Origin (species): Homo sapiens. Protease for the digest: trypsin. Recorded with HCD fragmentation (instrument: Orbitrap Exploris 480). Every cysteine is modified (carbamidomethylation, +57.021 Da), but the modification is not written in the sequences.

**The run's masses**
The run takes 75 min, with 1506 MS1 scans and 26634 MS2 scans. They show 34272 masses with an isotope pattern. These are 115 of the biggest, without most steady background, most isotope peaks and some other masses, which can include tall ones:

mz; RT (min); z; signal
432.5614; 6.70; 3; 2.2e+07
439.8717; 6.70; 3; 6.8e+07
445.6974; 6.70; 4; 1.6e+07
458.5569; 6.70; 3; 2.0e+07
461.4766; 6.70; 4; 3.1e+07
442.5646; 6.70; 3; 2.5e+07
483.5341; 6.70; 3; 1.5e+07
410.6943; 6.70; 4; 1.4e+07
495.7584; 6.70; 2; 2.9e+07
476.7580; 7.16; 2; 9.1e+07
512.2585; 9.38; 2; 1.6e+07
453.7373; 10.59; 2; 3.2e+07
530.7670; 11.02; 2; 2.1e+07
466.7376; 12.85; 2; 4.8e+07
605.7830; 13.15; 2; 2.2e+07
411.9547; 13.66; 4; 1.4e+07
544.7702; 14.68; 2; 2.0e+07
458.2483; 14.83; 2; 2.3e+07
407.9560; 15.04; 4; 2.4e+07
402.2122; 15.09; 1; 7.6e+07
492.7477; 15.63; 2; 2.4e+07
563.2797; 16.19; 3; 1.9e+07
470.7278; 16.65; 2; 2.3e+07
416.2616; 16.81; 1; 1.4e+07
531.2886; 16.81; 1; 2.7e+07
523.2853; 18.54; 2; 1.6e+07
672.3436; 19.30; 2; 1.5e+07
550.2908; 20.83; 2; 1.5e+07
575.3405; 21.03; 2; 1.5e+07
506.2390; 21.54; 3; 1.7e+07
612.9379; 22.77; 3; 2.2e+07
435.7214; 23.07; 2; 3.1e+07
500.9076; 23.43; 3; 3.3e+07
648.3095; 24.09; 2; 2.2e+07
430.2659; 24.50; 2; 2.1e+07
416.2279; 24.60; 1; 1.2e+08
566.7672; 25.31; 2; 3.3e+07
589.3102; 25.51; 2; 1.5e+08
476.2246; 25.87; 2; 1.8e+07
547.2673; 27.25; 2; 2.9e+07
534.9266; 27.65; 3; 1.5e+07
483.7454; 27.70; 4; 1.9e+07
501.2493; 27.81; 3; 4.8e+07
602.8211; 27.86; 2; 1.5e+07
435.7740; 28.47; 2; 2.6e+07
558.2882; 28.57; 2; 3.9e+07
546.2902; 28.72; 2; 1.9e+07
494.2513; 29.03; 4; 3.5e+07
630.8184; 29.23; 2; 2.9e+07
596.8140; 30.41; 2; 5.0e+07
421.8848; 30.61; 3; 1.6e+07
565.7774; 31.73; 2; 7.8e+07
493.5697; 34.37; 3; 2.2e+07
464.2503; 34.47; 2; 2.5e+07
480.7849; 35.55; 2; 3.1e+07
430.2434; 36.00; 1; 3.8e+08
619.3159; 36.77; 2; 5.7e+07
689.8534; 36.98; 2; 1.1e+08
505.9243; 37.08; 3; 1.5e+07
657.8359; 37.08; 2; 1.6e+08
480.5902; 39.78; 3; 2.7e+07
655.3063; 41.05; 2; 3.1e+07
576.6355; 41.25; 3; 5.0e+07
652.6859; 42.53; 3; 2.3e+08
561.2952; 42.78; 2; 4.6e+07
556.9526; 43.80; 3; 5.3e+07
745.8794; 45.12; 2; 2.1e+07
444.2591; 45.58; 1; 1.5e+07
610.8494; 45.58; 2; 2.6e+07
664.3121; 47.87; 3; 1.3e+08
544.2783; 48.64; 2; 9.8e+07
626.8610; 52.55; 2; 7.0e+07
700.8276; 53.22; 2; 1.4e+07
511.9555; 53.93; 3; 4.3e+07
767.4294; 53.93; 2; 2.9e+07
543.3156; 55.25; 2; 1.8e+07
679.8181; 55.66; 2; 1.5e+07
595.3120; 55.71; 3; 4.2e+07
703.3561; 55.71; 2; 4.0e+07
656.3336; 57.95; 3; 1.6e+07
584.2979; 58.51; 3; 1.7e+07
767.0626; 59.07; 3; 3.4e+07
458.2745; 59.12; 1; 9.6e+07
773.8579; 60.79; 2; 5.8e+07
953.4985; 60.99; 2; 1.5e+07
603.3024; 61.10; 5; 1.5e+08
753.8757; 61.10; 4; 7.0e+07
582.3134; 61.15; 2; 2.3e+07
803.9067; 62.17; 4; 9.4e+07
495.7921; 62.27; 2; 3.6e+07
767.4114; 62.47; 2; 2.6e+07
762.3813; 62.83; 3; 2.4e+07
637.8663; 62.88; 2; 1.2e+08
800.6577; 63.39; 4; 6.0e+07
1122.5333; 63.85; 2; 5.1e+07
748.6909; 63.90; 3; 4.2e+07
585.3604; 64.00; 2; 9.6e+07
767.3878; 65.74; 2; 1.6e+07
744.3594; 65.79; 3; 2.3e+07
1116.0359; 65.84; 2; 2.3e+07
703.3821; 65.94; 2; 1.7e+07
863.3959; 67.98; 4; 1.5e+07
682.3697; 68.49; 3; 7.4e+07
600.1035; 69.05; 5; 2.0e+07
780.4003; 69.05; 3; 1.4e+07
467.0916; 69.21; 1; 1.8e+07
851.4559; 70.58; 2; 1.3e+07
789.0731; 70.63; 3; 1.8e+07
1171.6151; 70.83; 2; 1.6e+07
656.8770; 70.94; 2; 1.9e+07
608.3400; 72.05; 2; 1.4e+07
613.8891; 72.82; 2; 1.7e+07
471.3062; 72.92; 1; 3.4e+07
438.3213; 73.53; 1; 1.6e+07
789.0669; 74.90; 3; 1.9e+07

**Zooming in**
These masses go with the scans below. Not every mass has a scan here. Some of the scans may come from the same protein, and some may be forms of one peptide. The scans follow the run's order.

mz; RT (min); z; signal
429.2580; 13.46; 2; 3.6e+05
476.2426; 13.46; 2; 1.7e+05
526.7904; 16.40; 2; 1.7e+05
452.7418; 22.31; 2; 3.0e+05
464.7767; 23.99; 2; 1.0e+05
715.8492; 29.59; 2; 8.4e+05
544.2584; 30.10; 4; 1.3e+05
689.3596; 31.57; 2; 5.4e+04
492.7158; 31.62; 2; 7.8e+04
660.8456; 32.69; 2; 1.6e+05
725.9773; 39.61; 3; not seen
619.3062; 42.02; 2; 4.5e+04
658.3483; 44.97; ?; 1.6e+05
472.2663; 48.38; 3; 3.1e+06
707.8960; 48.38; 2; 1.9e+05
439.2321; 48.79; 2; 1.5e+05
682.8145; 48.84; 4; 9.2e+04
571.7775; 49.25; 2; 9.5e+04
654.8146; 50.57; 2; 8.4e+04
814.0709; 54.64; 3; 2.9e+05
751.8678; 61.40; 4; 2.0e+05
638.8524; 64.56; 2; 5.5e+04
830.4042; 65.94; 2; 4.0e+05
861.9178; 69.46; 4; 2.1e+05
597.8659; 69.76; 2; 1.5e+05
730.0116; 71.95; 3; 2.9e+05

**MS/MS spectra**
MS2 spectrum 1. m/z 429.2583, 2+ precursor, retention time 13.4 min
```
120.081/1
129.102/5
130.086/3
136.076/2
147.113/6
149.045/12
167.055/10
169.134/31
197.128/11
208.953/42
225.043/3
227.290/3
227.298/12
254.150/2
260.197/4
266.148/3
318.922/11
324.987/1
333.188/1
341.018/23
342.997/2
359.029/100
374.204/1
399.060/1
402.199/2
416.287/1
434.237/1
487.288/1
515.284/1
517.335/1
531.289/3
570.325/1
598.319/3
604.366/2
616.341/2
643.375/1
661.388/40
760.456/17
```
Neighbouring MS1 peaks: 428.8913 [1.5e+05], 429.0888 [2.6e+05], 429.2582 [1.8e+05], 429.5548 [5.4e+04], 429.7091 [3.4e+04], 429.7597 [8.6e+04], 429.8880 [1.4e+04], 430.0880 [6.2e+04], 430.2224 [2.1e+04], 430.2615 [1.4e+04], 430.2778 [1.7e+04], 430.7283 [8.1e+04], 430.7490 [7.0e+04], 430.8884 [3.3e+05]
Putative peptide: PVGSTGVIK (0.99)
From: PDZ and LIM domain protein 5 (PDLIM5, Q96HC4)
Ions assigned: 147.113 = y1+, 260.197 = y2+, 416.287 = y4+, 517.335 = y5+, 604.366 = y6+, 661.388 = y7+, 760.456 = y8+, 197.128 = b2+, 254.150 = b3+, 598.319 = b7+, 129.102 = y1-H2O+, 130.086 = y1-NH3+, 643.375 = y7-H2O+, 169.134 = a2+, 570.325 = a7+

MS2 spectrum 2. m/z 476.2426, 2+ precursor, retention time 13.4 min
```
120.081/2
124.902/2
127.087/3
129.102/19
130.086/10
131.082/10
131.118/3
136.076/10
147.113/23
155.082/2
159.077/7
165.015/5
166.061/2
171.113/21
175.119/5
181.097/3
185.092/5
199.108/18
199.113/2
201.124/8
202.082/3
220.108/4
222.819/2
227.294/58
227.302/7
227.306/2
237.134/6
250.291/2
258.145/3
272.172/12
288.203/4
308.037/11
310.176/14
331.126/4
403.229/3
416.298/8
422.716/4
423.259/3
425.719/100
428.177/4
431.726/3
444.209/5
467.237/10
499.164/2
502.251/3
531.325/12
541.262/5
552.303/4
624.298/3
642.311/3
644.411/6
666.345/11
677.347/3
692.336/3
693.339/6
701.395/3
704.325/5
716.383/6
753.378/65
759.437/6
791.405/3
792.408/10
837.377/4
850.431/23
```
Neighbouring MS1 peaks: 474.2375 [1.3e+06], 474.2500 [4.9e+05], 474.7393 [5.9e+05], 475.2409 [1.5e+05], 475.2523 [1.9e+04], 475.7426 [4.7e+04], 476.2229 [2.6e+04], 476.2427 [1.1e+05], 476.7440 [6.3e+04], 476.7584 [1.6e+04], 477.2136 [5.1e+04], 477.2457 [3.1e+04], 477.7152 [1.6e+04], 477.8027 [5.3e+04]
Putative peptide: TPSNELYK (0.99)
From: Programmed cell death 6-interacting protein (PDCD6IP, Q8WUM4)
Ions assigned: 147.113 = y1+, 310.176 = y2+, 423.259 = y3+, 552.303 = y4+, 666.345 = y5+, 753.378 = y6+, 850.431 = y7+, 425.719 = y7++, 199.108 = b2+, 642.311 = b6+, 129.102 = y1-H2O+, 130.086 = y1-NH3+, 181.097 = b2-H2O+, 624.298 = b6-H2O+, 171.113 = a2+, 258.145 = a3+, 467.237 = p-H2O++, 185.092 = int(PS), 202.082 = int(SN), 331.126 = int(SNE), 428.177 = int(PSNE), 444.209 = int(SNEL), 541.262 = int(PSNEL), 704.325 = int(PSNELY), 136.076 = Y immonium

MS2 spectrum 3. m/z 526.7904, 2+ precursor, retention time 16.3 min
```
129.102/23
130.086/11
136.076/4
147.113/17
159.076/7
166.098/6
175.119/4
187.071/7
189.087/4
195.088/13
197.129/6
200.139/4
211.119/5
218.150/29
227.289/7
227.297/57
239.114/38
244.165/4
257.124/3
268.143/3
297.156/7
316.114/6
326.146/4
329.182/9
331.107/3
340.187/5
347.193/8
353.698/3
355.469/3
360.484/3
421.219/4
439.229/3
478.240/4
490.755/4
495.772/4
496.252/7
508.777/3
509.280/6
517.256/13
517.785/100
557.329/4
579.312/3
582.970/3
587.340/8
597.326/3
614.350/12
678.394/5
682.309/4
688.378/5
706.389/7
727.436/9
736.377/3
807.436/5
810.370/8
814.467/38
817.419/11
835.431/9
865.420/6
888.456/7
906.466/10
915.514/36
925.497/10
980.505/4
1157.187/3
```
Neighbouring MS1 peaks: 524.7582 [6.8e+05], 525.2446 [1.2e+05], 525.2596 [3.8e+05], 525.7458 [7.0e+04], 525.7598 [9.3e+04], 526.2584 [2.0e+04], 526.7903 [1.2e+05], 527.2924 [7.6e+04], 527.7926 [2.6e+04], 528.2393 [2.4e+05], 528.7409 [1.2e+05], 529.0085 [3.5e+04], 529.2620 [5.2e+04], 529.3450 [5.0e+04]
Putative peptide: HTSLGPLEAK (0.99)
From: Complement component C8 alpha chain (C8A, P07357)
Ions assigned: 147.113 = y1+, 218.150 = y2+, 347.193 = y3+, 557.329 = y5+, 614.350 = y6+, 727.436 = y7+, 814.467 = y8+, 915.514 = y9+, 239.114 = b2+, 326.146 = b3+, 439.229 = b4+, 496.252 = b5+, 297.156 = b6++, 706.389 = b7+, 353.698 = b7++, 835.431 = b8+, 906.466 = b9+, 129.102 = y1-H2O+, 130.086 = y1-NH3+, 200.139 = y2-H2O+, 329.182 = y3-H2O+, 597.326 = y6-NH3+, 421.219 = b4-H2O+, 478.240 = b5-H2O+, 688.378 = b7-H2O+, 817.419 = b8-H2O+, 888.456 = b9-H2O+, 211.119 = a2+, 678.394 = a7+, 807.436 = a8+, 517.785 = p-H2O++, 189.087 = int(TS), 340.187 = int(PLE)

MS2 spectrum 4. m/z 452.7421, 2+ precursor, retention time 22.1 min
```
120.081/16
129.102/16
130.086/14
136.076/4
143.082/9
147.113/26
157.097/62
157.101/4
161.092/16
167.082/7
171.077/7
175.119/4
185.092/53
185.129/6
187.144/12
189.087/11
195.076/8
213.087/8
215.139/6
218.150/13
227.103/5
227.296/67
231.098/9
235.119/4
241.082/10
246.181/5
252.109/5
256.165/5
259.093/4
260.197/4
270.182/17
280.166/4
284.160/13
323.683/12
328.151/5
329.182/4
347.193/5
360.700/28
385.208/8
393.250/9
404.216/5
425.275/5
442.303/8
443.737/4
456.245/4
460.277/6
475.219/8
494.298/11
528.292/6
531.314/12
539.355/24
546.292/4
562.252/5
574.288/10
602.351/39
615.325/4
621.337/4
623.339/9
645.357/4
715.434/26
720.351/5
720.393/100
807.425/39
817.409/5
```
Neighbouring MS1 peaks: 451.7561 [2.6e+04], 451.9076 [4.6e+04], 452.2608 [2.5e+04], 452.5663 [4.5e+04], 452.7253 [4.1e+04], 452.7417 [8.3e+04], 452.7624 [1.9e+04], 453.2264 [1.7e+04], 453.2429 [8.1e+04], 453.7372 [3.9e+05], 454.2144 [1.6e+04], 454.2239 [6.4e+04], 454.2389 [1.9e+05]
Putative peptide: PSPETFVK (0.99)
From: Very-long-chain 3-oxoacyl-CoA reductase (HSD17B12, Q53GQ0)
Ions assigned: 147.113 = y1+, 246.181 = y2+, 393.250 = y3+, 494.298 = y4+, 623.339 = y5+, 720.393 = y6+, 360.700 = y6++, 807.425 = y7+, 404.216 = y7++, 185.092 = b2+, 129.102 = y1-H2O+, 130.086 = y1-NH3+, 167.082 = b2-H2O+, 157.097 = a2+, 443.737 = p-H2O++, 213.087 = int(ET-H2O), 227.103 = int(PE), 231.098 = int(ET), 328.151 = int(PET), 475.219 = int(PETF), 574.288 = int(PETFV), 120.081 = F immonium

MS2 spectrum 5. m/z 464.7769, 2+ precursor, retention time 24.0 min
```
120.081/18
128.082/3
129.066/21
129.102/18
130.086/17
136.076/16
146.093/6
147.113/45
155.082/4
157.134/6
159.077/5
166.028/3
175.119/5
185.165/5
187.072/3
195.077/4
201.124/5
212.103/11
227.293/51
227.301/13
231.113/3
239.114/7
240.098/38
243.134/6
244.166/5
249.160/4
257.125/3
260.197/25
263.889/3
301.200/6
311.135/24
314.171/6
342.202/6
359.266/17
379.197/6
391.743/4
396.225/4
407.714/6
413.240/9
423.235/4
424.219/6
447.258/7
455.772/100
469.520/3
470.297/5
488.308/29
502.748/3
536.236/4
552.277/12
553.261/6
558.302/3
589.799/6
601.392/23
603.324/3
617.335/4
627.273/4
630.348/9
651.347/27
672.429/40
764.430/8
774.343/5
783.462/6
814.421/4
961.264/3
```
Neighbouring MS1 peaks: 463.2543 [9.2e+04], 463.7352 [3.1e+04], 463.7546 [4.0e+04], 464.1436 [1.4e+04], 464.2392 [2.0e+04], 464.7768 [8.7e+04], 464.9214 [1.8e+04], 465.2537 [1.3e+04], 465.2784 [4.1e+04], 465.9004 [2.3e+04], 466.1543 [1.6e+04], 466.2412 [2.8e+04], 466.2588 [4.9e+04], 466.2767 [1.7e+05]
Putative peptide: QQALEVIK (0.99)
From: Ribosome maturation protein SBDS (SBDS, Q9Y3A5)
Ions assigned: 147.113 = y1+, 260.197 = y2+, 359.266 = y3+, 488.308 = y4+, 601.392 = y5+, 301.200 = y5++, 672.429 = y6+, 257.125 = b2+, 129.102 = y1-H2O+, 130.086 = y1-NH3+, 470.297 = y4-H2O+, 783.462 = y7-NH3+, 391.743 = y7-H2O++, 239.114 = b2-H2O+, 240.098 = b2-NH3+, 311.135 = b3-NH3+, 423.235 = b4-H2O+, 424.219 = b4-NH3+, 552.277 = b5-H2O+, 553.261 = b5-NH3+, 651.347 = b6-H2O+, 764.430 = b7-H2O+, 455.772 = p-H2O++, 243.134 = int(LE), 314.171 = int(ALE), 342.202 = int(LEV), 413.240 = int(ALEV)

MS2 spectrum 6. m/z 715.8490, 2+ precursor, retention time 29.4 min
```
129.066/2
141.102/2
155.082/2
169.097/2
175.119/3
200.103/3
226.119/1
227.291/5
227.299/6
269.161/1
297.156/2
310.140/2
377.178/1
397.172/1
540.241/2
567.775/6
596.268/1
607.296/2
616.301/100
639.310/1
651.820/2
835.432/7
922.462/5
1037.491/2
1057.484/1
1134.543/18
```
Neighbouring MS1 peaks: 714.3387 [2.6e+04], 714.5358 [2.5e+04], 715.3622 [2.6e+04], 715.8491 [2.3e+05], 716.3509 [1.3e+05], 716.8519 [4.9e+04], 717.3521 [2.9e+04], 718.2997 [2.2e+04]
Putative peptide: GAAPPDSPVVYSDR (0.99)
From: LIM and cysteine-rich domains protein 1 (LMCD1, Q9NZU5)
Ions assigned: 175.119 = y1+, 377.178 = y3+, 540.241 = y4+, 639.310 = y5+, 835.432 = y7+, 922.462 = y8+, 1037.491 = y9+, 1134.543 = y10+, 567.775 = y10++, 616.301 = y11++, 651.820 = y12++, 129.066 = b2+, 200.103 = b3+, 297.156 = b4+, 596.268 = b7+, 607.296 = y11-H2O++, 269.161 = a4+, 141.102 = int(AP-CO), 169.097 = int(AP), 310.140 = int(PPD), 397.172 = int(PPDS)

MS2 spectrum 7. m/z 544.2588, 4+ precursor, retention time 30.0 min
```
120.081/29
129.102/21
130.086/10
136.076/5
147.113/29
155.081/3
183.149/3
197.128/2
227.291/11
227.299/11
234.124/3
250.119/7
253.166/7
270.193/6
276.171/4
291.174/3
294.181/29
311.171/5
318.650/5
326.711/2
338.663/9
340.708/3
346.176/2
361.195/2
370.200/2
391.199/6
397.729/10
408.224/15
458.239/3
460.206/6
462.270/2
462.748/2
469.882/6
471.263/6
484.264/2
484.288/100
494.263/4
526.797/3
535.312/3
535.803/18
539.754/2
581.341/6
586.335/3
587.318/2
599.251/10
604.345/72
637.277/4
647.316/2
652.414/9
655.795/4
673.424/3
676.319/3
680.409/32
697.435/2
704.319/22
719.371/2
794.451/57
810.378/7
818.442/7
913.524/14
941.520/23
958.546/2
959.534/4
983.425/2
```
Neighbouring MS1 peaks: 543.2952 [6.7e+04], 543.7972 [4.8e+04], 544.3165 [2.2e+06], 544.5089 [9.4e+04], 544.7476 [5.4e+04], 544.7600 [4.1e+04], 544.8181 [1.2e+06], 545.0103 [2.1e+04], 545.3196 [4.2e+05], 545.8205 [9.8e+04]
Putative peptide: no confident match

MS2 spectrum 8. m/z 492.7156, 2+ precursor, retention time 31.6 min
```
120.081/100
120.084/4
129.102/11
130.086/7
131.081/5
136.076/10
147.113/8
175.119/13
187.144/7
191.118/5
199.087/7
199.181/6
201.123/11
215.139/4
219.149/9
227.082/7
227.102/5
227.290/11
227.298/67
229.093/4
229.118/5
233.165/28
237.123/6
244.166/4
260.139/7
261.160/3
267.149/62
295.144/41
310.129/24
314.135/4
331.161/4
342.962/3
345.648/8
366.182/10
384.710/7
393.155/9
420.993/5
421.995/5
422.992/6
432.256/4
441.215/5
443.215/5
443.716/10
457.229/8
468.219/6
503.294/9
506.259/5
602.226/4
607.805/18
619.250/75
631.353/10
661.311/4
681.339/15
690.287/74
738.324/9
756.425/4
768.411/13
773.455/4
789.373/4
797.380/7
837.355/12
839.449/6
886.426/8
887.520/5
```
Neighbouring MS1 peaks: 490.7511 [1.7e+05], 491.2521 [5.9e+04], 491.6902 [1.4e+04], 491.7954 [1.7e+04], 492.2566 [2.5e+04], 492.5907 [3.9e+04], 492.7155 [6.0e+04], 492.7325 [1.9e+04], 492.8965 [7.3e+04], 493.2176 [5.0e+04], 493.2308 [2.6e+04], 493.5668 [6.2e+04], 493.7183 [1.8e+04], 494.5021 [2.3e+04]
Putative peptide: none found

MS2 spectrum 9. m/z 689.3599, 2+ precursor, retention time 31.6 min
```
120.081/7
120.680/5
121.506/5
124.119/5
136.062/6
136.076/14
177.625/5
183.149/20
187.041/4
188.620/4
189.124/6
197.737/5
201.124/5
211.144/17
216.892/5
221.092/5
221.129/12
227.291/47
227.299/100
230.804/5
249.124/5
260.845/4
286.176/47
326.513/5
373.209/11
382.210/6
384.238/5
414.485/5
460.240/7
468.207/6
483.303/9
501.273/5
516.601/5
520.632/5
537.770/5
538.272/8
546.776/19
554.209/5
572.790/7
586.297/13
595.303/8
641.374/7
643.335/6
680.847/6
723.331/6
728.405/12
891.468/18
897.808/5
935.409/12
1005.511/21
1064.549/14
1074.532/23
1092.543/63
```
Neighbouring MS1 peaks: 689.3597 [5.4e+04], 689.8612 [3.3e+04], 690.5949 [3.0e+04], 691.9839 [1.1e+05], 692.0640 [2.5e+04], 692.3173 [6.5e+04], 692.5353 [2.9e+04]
Putative peptide: RQVVSASYNSPIG (0.99)
From: Isoform 2 of PDZ and LIM domain protein 3 (PDLIM3, Q53GG5-2) (or a close relative)
Ions assigned: 189.124 = y2+, 286.176 = y3+, 373.209 = y4+, 384.238 = b3+, 483.303 = b4+, 641.374 = b6+, 728.405 = b7+, 891.468 = b8+, 1005.511 = b9+, 1092.543 = b10+, 546.776 = b10++, 595.303 = b11++, 1074.532 = b10-H2O+, 537.770 = b10-H2O++, 586.297 = b11-H2O++, 643.335 = b12-NH3++, 1064.549 = a10+, 680.847 = p-NH3++, 183.149 = int(PI-CO), 211.144 = int(PI), 136.076 = Y immonium

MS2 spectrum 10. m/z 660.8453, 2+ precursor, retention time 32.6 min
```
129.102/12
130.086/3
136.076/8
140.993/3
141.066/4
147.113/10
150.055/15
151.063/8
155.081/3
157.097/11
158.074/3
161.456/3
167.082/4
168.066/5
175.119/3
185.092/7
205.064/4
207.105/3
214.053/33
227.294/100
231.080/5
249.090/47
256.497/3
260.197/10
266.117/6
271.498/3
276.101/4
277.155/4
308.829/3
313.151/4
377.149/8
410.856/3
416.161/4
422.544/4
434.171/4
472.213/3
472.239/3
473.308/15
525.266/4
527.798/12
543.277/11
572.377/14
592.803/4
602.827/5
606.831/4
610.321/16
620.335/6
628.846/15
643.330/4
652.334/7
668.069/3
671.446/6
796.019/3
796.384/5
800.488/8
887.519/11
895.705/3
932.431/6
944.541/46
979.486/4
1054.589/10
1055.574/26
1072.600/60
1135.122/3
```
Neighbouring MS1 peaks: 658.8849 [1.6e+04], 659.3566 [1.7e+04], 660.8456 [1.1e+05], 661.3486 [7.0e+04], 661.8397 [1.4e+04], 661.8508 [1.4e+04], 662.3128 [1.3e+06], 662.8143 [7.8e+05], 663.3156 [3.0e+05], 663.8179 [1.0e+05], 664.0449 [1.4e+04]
Putative peptide: TM[+15.9949]QGSEVVNVLK (0.99)
From: Programmed cell death 6-interacting protein (PDCD6IP, Q8WUM4)
Ions assigned: 147.113 = y1+, 260.197 = y2+, 473.308 = y4+, 572.377 = y5+, 671.446 = y6+, 800.488 = y7+, 887.519 = y8+, 944.541 = y9+, 1072.600 = y10+, 610.321 = y11++, 249.090 = b2+, 377.149 = b3+, 434.171 = b4+, 129.102 = y1-H2O+, 130.086 = y1-NH3+, 1054.589 = y10-H2O+, 1055.574 = y10-NH3+, 527.798 = y10-H2O++, 185.092 = b2-CH4SO+, 231.080 = b2-H2O+, 313.151 = b3-CH4SO+, 416.161 = b4-H2O+, 628.846 = p-CH4SO++, 652.334 = p-NH3++, 276.101 = int(M[+15.9949]Q)

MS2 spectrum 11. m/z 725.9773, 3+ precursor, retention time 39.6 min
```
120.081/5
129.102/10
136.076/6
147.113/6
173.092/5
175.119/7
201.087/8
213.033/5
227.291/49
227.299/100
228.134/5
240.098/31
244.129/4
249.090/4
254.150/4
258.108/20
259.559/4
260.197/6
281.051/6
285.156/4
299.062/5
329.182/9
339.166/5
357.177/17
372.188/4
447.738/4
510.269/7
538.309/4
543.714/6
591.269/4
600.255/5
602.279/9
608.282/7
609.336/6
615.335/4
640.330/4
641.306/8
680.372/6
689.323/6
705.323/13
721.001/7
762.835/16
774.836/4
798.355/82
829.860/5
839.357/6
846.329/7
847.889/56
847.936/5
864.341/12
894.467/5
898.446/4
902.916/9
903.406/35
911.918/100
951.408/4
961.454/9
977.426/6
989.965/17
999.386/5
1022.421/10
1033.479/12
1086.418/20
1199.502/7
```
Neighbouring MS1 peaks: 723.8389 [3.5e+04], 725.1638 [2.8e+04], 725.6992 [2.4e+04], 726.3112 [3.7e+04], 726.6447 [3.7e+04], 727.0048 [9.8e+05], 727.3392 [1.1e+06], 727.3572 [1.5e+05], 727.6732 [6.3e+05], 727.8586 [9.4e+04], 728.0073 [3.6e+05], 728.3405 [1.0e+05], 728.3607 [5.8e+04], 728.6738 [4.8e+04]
Putative peptide: M[+15.9949]TVDESGQLISCSM[+15.9949]DDTVR (0.90)
From: WD repeat-containing protein 1 (WDR1, O75083)
Ions assigned: 175.119 = y1+, 839.357 = y7+, 999.386 = y8+, 1086.418 = y9+, 543.714 = y9++, 1199.502 = y10+, 600.255 = y10++, 249.090 = b2+, 864.341 = b8+, 977.426 = b9+, 1022.421 = y9-CH4SO+, 846.329 = b8-H2O+

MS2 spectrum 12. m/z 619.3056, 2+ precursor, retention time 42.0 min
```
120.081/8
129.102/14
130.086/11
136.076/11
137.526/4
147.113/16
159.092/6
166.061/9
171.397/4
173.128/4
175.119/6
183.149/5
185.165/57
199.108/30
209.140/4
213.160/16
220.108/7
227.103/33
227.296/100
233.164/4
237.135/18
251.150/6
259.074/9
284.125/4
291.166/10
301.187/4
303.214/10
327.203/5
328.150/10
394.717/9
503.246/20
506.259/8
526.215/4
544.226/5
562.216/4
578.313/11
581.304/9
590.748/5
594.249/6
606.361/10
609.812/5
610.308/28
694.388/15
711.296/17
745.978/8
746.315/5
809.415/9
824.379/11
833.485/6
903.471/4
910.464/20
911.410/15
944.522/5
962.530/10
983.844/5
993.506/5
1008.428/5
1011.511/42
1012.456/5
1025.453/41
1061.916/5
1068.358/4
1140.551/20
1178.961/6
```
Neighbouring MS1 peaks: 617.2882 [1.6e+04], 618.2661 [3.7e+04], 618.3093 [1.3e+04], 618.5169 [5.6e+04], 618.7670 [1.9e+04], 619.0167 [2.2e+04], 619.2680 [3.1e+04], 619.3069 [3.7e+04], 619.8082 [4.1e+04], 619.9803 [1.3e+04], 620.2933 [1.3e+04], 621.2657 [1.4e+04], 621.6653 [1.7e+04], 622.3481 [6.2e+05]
Putative peptide: PETTDIYDRK (0.99)
From: Ras GTPase-activating-like protein IQGAP1 (IQGAP1, P46940)
Ions assigned: 147.113 = y1+, 303.214 = y2+, 581.304 = y4+, 694.388 = y5+, 809.415 = y6+, 910.464 = y7+, 1011.511 = y8+, 506.259 = y8++, 1140.551 = y9+, 227.103 = b2+, 328.150 = b3+, 544.226 = b5+, 129.102 = y1-H2O+, 130.086 = y1-NH3+, 993.506 = y8-H2O+, 526.215 = b5-H2O+, 199.108 = a2+, 136.076 = Y immonium

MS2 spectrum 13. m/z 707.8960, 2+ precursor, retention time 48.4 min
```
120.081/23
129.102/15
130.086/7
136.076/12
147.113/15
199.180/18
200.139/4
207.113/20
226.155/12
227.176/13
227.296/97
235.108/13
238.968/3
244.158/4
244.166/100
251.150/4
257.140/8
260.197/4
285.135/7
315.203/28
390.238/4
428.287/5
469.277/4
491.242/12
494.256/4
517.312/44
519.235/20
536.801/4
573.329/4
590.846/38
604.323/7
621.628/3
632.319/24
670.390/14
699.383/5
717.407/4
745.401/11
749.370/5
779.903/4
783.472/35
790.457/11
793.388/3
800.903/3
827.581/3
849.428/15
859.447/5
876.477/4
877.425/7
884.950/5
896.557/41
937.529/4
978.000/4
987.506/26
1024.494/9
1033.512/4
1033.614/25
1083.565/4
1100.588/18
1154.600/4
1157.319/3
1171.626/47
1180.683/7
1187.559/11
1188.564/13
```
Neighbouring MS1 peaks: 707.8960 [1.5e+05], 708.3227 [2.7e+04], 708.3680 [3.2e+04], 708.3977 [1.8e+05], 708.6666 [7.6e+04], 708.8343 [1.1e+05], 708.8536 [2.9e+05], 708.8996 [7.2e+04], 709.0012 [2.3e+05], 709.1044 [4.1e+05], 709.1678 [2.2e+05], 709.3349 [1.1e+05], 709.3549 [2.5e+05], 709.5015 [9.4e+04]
Putative peptide: AYFHLLNQIAPK (0.99)
From: Plastin-3 (PLS3, P13797) (or a close relative)
Ions assigned: 147.113 = y1+, 244.166 = y2+, 315.203 = y3+, 428.287 = y4+, 670.390 = y6+, 783.472 = y7+, 896.557 = y8+, 1033.614 = y9+, 517.312 = y9++, 1180.683 = y10+, 590.846 = y10++, 235.108 = b2+, 519.235 = b4+, 632.319 = b5+, 745.401 = b6+, 859.447 = b7+, 987.506 = b8+, 494.256 = b8++, 1100.588 = b9+, 1171.626 = b10+, 129.102 = y1-H2O+, 130.086 = y1-NH3+, 226.155 = y2-H2O+, 1083.565 = b9-NH3+, 1154.600 = b10-NH3+, 207.113 = a2+, 491.242 = a4+, 604.323 = a5+, 717.407 = a6+, 699.383 = p-NH3++, 199.180 = int(LL-CO), 227.176 = int(LL), 251.150 = int(HL), 257.140 = int(FH-CO), 285.135 = int(FH), 469.277 = int(LLNQ), 120.081 = F immonium, 136.076 = Y immonium

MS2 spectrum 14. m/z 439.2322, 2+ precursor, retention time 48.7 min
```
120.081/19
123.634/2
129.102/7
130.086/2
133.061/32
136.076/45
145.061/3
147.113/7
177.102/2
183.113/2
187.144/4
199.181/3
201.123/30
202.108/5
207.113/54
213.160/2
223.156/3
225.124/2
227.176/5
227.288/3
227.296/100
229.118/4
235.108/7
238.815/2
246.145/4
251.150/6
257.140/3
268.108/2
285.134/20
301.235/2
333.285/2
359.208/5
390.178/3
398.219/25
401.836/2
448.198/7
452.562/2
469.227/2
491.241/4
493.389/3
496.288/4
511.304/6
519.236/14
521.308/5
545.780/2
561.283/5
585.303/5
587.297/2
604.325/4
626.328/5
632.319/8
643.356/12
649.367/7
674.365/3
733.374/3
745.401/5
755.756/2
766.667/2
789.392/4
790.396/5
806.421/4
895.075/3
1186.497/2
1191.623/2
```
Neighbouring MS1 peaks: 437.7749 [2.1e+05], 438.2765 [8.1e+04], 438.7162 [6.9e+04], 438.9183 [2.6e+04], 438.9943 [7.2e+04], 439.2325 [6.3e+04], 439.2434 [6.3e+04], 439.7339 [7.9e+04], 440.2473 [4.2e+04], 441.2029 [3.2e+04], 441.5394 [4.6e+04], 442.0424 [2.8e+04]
Against scan 13, this peptide measures about 537.33 Da lighter. Shared peaks include that scan's b2+, b4+, b5+ and b6+. Moved by the same mass: that scan's y6+ to 133.061 (y1+ here), y7+ to 246.145 (y2+ here), y9+ to 496.288 (y4+ here), y10+ to 643.356 (y5+ here).
Putative peptide: AYFHLLN (0.99)
From: Plastin-3 (PLS3, P13797) (or a close relative)
Ions assigned: 133.061 = y1+, 246.145 = y2+, 496.288 = y4+, 643.356 = y5+, 806.421 = y6+, 235.108 = b2+, 519.236 = b4+, 632.319 = b5+, 745.401 = b6+, 229.118 = y2-NH3+, 626.328 = y5-NH3+, 789.392 = y6-NH3+, 207.113 = a2+, 491.241 = a4+, 604.325 = a5+, 398.219 = int(FHL), 448.198 = int(YFH), 511.304 = int(FHLL), 561.283 = int(YFHL), 120.081 = F immonium, 136.076 = Y immonium

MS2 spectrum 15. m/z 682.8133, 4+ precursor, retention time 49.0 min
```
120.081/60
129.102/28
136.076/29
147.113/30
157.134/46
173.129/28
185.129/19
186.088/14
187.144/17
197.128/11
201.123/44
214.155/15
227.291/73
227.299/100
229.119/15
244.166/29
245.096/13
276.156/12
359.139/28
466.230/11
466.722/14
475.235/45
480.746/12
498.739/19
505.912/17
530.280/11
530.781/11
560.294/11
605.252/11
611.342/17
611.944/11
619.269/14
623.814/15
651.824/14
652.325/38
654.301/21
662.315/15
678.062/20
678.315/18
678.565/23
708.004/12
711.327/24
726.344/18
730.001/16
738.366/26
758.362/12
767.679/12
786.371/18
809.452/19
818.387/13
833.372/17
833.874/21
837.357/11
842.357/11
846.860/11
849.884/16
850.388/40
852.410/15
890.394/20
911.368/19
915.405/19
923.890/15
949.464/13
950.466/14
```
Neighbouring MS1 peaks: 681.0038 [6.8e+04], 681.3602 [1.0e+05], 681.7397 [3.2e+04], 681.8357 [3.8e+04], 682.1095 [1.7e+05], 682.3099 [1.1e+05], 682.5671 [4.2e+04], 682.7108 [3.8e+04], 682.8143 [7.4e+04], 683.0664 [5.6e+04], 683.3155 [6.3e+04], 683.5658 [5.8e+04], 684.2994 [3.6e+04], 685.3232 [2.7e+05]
Putative peptide: ALEN[+0.9840]DPDCRHVIPM[+15.9949]NPNTDDLFK (0.35) / another sequence or form (0.65)
From: Plastin-3 (PLS3, P13797), if the peptide is right
Ions assigned: 147.113 = y1+, 738.366 = y6+, 852.410 = y7+, 949.464 = y8+, 475.235 = y8++, 654.301 = y11++, 185.129 = b2+, 605.252 = b10++, 711.327 = b12++, 833.372 = b14++, 890.394 = b15++, 129.102 = y1-H2O+, 466.230 = y8-H2O++, 466.722 = y8-NH3++, 157.134 = a2+, 678.315 = p-H2O++++, 359.139 = int(PM[+15.9949]N), 120.081 = F immonium, 678.565 = p-H2O++++ isotope, 833.874 = b14++ isotope, 950.466 = y8+ isotope

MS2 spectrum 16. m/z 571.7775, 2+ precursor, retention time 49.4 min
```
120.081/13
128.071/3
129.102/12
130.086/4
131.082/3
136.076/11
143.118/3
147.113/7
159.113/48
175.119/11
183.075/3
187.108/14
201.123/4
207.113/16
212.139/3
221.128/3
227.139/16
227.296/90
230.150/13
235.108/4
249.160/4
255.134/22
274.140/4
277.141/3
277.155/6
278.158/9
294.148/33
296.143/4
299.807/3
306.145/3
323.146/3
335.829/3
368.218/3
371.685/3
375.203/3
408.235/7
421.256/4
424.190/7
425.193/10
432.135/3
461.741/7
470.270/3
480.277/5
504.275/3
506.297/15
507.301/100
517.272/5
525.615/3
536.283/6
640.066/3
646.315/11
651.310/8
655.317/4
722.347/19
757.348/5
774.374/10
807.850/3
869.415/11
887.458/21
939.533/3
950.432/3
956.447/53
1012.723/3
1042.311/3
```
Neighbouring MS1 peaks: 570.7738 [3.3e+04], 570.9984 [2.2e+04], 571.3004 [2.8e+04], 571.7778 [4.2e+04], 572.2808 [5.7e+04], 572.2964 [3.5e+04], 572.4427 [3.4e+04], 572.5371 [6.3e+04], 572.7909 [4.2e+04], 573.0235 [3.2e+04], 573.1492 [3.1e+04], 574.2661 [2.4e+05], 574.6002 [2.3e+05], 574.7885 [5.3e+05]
Putative peptide: SVSFADDFVR (0.99)
From: Serpin H1 (SERPINH1, P50454)
Ions assigned: 175.119 = y1+, 421.256 = y3+, 536.283 = y4+, 651.310 = y5+, 722.347 = y6+, 869.415 = y7+, 956.447 = y8+, 187.108 = b2+, 274.140 = b3+, 950.432 = b9-H2O+, 159.113 = a2+, 306.145 = int(SFA), 120.081 = F immonium

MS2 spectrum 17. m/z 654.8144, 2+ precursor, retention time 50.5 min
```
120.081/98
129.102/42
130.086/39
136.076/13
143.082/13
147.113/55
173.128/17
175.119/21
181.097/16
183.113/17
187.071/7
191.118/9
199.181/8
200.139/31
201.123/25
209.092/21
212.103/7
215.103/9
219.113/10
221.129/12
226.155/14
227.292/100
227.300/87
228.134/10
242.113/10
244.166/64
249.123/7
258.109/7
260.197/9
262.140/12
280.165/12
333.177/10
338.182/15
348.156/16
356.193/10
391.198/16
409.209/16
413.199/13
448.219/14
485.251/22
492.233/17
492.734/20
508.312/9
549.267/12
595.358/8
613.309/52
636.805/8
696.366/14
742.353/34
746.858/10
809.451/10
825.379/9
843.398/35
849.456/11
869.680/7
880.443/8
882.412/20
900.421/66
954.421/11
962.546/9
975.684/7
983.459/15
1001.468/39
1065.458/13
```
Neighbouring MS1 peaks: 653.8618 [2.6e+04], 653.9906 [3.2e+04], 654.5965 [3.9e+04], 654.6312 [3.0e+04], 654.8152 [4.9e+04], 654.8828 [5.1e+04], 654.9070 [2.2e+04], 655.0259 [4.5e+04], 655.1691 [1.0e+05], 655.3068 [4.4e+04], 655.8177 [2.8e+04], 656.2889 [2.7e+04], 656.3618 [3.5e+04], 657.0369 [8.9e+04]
Putative peptide: [-17.0265]-QPVTGTEGAFYR (0.99)
From: LIM and cysteine-rich domains protein 1 (LMCD1, Q9NZU5)
Ions assigned: 175.119 = y1+, 338.182 = y2+, 485.251 = y3+, 613.309 = y5+, 742.353 = y6+, 843.398 = y7+, 900.421 = y8+, 1001.468 = y9+, 209.092 = b2+, 409.209 = b4+, 413.199 = y7-H2O++, 882.412 = y8-H2O+, 983.459 = y9-H2O+, 492.233 = y9-H2O++, 391.198 = b4-H2O+, 448.219 = b5-H2O+, 549.267 = b6-H2O+, 954.421 = b10-NH3+, 181.097 = a2+, 280.165 = a3+, 173.128 = int(VT-CO), 183.113 = int(VT-H2O), 187.071 = int(EG), 191.118 = int(AF-CO), 201.123 = int(VT), 219.113 = int(AF), 258.109 = int(EGA), 120.081 = F immonium, 136.076 = Y immonium, 492.734 = y9-H2O++ isotope

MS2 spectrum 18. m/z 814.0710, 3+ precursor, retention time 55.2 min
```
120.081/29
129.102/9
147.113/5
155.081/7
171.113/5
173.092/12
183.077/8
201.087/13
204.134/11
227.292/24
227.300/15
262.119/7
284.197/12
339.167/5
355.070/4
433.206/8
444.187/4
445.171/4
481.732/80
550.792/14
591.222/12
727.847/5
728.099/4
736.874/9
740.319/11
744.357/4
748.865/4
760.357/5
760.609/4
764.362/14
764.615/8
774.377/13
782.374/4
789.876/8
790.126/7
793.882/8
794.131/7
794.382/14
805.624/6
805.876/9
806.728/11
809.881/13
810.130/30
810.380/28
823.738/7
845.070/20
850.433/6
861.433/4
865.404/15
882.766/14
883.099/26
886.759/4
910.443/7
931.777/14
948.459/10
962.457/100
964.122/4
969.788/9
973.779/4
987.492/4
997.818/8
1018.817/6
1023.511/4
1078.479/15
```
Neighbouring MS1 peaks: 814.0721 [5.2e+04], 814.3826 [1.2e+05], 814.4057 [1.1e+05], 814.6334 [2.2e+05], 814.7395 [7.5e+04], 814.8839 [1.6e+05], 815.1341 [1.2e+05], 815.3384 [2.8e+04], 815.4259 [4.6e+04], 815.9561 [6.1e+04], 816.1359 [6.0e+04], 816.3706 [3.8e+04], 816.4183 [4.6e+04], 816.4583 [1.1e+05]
Putative peptide: GLIPSSPQNEPTASVPPESDVYR (0.60) / another sequence or form (0.40)
From: Isoform 2 of PDZ and LIM domain protein 3 (PDLIM3, Q53GG5-2), if the peptide is right
Ions assigned: 865.404 = y7+, 433.206 = y7++, 962.457 = y8+, 481.732 = y8++, 171.113 = b2+, 284.197 = b3+, 1023.511 = b10+

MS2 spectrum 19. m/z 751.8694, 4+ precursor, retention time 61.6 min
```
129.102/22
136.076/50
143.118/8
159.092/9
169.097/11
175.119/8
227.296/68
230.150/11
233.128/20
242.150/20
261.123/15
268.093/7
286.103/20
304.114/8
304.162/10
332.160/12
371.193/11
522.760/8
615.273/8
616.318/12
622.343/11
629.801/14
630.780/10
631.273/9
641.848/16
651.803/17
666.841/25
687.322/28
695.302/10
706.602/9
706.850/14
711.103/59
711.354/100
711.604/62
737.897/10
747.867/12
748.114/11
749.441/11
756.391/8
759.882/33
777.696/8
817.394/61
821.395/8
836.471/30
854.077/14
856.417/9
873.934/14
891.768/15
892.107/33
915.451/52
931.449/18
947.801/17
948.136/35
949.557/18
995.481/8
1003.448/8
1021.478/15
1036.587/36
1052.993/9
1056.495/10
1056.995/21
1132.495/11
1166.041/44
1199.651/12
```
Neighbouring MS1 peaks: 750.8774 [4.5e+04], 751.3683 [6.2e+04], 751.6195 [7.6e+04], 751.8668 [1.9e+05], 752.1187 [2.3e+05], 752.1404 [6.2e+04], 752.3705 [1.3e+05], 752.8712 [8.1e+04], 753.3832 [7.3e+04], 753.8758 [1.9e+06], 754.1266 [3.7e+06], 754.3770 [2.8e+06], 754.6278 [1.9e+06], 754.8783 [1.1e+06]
Putative peptide: YPALTKPEN[+0.9840]QDIDWTLLEGETREER (0.95) / YPALTKPENQ[+0.9840]DIDWTLLEGETREER (0.05)
These differ only in where the modification sits.
From: Plastin-3 (PLS3, P13797)
Ions assigned (best match): 175.119 = y1+, 304.162 = y2+, 616.318 = y10++, 666.841 = y11++, 759.882 = y12++, 817.394 = y13++, 873.934 = y14++, 931.449 = y15++, 995.481 = y16++, 1052.993 = y17++, 1166.041 = y19++, 777.696 = y19+++, 854.077 = y21+++, 891.768 = y22+++, 915.451 = y23+++, 947.801 = y24+++, 711.103 = y24++++, 261.123 = b2+, 332.160 = b3+, 629.801 = b11++, 233.128 = a2+, 136.076 = Y immonium, 159.092 = W immonium, 711.354 = y24++++ isotope, 711.604 = y24++++ 2nd isotope, 892.107 = y22+++ isotope, 948.136 = y24+++ isotope

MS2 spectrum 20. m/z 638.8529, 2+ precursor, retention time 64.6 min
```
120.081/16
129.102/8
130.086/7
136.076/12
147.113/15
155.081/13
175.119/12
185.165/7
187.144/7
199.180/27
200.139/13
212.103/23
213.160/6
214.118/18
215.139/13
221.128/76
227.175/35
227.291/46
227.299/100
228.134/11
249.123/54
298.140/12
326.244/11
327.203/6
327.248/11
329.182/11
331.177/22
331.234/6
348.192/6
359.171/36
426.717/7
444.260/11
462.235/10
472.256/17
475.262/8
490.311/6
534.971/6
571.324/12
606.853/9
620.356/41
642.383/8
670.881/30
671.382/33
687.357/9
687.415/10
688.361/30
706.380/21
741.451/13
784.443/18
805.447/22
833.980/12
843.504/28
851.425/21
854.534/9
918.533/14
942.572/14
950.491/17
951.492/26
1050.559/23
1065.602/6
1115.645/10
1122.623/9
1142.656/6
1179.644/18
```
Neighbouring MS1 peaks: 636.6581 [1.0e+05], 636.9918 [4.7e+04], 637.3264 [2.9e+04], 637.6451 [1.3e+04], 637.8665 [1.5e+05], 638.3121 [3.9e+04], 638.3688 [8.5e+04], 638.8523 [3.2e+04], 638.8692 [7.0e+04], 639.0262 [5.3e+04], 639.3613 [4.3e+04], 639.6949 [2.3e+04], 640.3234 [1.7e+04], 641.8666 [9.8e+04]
Putative peptide: PGGFLVIM[+15.9949]DALK (0.99)
From: Nicotinamide N-methyltransferase (NNMT, P40261)
Ions assigned: 147.113 = y1+, 331.234 = y3+, 706.380 = y6+, 805.447 = y7+, 918.533 = y8+, 1065.602 = y9+, 1122.623 = y10+, 1179.644 = y11+, 155.081 = b2+, 212.103 = b3+, 359.171 = b4+, 472.256 = b5+, 571.324 = b6+, 129.102 = y1-H2O+, 130.086 = y1-NH3+, 642.383 = y6-CH4SO+, 741.451 = y7-CH4SO+, 854.534 = y8-CH4SO+, 1115.645 = y11-CH4SO+, 331.177 = a4+, 444.260 = a5+, 606.853 = p-CH4SO++, 326.244 = int(LVI), 120.081 = F immonium

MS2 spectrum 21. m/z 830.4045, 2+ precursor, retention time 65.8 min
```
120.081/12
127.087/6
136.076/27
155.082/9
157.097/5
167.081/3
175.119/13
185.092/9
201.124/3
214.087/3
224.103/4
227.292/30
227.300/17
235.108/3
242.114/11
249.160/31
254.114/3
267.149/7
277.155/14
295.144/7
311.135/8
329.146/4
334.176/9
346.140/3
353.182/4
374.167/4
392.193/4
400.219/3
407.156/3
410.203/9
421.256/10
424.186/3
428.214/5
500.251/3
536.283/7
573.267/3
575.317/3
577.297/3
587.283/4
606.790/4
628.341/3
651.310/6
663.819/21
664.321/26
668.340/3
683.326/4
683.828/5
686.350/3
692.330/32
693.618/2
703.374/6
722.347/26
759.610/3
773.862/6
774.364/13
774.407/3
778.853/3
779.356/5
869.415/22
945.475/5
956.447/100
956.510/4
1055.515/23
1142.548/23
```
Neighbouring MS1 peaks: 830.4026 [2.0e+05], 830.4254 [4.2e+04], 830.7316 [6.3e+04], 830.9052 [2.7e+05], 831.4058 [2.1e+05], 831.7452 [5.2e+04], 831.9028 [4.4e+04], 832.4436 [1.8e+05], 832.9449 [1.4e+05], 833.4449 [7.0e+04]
Against scan 16, the neutral mass is about 517.25 Da heavier. Shared peaks include scan 16's y1+, y3+, y4+, y5+, y6+, y7+ and y8+.
Putative peptide: LYGPSSVSFADDFVR (0.99)
From: Serpin H1 (SERPINH1, P50454)
Ions assigned: 175.119 = y1+, 421.256 = y3+, 536.283 = y4+, 651.310 = y5+, 722.347 = y6+, 869.415 = y7+, 956.447 = y8+, 1055.515 = y9+, 1142.548 = y10+, 663.819 = y12++, 692.330 = y13++, 773.862 = y14++, 277.155 = b2+, 334.176 = b3+, 683.326 = y13-H2O++, 500.251 = b5-H2O+, 587.283 = b6-H2O+, 686.350 = b7-H2O+, 249.160 = a2+, 127.087 = int(GP-CO), 155.082 = int(GP), 157.097 = int(PS-CO), 167.081 = int(PS-H2O), 185.092 = int(PS), 224.103 = int(GPS-H2O), 235.108 = int(SF), 242.114 = int(GPS), 329.146 = int(GPSS), 120.081 = F immonium, 136.076 = Y immonium, 664.321 = y12++ isotope, 683.828 = y13-H2O++ isotope

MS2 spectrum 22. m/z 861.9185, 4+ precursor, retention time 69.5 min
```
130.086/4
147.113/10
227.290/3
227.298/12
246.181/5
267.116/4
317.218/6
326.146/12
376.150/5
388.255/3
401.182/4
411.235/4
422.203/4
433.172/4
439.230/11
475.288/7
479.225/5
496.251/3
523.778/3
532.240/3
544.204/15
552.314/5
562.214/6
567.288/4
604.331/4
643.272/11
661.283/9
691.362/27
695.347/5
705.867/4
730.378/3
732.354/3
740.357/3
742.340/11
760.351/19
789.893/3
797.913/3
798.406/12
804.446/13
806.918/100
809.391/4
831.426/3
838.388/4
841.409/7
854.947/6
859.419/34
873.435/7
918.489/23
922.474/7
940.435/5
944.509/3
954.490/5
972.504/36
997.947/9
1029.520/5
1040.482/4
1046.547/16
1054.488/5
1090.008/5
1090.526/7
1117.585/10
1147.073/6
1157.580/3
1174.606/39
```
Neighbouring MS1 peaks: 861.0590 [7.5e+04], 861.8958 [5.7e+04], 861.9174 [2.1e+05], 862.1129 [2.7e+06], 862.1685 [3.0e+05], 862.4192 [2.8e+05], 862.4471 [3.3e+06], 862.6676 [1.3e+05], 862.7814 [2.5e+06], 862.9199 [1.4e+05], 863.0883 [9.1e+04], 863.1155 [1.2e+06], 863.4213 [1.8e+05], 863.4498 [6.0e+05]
Putative peptide: AAAANLCPGDVILAIDGFGTESM[+15.9949]THADAQDRIK (0.60) / another sequence or form (0.40)
From: Isoform 2 of PDZ and LIM domain protein 3 (PDLIM3, Q53GG5-2) (or a close relative), if the peptide is right
Ions assigned: 147.113 = y1+, 838.388 = y15++, 940.435 = y17++, 997.947 = y18++, 1054.488 = y19++, 1090.008 = y20++, 1040.482 = b11+, 130.086 = y1-NH3+

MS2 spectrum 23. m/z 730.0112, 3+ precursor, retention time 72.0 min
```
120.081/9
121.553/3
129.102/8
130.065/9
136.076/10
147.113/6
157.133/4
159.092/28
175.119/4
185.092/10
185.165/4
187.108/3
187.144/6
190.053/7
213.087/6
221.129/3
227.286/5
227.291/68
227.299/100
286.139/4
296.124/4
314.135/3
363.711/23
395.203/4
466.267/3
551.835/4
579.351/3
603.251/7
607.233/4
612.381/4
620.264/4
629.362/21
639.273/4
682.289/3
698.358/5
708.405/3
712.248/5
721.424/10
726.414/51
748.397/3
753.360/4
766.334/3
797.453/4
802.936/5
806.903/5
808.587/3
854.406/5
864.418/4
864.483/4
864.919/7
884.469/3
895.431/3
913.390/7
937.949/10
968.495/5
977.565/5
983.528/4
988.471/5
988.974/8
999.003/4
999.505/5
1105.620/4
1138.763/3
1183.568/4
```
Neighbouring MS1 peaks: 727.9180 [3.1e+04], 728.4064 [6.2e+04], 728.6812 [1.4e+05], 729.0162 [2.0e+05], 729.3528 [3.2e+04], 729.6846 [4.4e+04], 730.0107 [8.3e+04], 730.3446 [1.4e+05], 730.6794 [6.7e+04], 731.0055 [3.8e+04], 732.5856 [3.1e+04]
Putative peptide: DPTFDTITYEWAPPGVTQK plus a sodium ion in place of a proton (+21.982 Da), site not determined (0.90)
From: LIM and cysteine-rich domains protein 1 (LMCD1, Q9NZU5)
Ions assigned: 147.113 = y1+, 629.362 = y6+, 726.414 = y7+, 363.711 = y7++, 797.453 = y8+, 983.528 = y9+, 806.903 = y14++, 864.418 = y15++, 937.949 = y16++, 988.471 = y17++, 213.087 = b2+, 314.135 = b3+, 129.102 = y1-H2O+, 708.405 = y7-H2O+, 296.124 = b3-H2O+, 185.092 = a2+, 286.139 = a3+, 120.081 = F immonium, 136.076 = Y immonium, 159.092 = W immonium, 864.919 = y15++ isotope, 988.974 = y17++ isotope

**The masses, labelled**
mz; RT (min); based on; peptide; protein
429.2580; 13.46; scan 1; PVGSTGVIK; PDLIM5
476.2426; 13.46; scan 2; TPSNELYK; PDCD6IP
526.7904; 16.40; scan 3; HTSLGPLEAK; C8A
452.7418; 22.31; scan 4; PSPETFVK; HSD17B12
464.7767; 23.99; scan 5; QQALEVIK; SBDS
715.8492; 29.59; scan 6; GAAPPDSPVVYSDR; LMCD1
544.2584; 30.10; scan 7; unknown; -
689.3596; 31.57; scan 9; RQVVSASYNSPIG; PDLIM3 (or a close relative)
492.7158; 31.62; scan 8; unknown; -
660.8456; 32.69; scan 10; TM[+15.9949]QGSEVVNVLK; PDCD6IP
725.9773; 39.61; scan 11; M[+15.9949]TVDESGQLISCSM[+15.9949]DDTVR; WDR1
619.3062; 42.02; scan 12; PETTDIYDRK; IQGAP1
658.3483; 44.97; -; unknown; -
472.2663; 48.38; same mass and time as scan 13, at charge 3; AYFHLLNQIAPK; PLS3 (or a close relative)
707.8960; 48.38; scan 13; AYFHLLNQIAPK; PLS3 (or a close relative)
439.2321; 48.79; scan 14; AYFHLLN; PLS3 (or a close relative)
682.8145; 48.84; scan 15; ALEN[+0.9840]DPDCRHVIPM[+15.9949]NPNTDDLFK (only a guess); PLS3, if the peptide is right
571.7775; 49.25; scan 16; SVSFADDFVR; SERPINH1
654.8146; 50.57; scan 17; [-17.0265]-QPVTGTEGAFYR; LMCD1
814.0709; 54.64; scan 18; GLIPSSPQNEPTASVPPESDVYR (uncertain); PDLIM3, if the peptide is right
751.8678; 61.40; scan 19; YPALTKPEN[+0.9840]QDIDWTLLEGETREER (site uncertain); PLS3
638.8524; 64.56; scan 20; PGGFLVIM[+15.9949]DALK; NNMT
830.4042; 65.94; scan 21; LYGPSSVSFADDFVR; SERPINH1
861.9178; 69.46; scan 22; AAAANLCPGDVILAIDGFGTESM[+15.9949]THADAQDRIK (uncertain); PDLIM3 (or a close relative), if the peptide is right
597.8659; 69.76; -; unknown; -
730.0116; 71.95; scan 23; DPTFDTITYEWAPPGVTQK and a sodium ion in place of a proton (+21.982 Da), position not fixed by the fragments; LMCD1

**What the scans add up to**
- Scans 2 and 10: 2 peptides of Programmed cell death 6-interacting protein (PDCD6IP, Q8WUM4). These scans cover residues 479-486 and 542-553 of its 868 residues.
- Scans 6, 17 and 23: 3 peptides of LIM and cysteine-rich domains protein 1 (LMCD1, Q9NZU5). These scans cover residues 110-128, 142-153 and 248-261 of its 365 residues.
- Scans 13, 14 and 19: 3 peptides of Plastin-3 (PLS3, P13797). These scans cover residues 301-312 and 377-401 of its 630 residues. 2 of the peptides could also come from a close relative. Scan 15 may belong here too.
- Scans 16 and 21: 2 peptides of Serpin H1 (SERPINH1, P50454). These scans cover residues 134-148 of its 418 residues.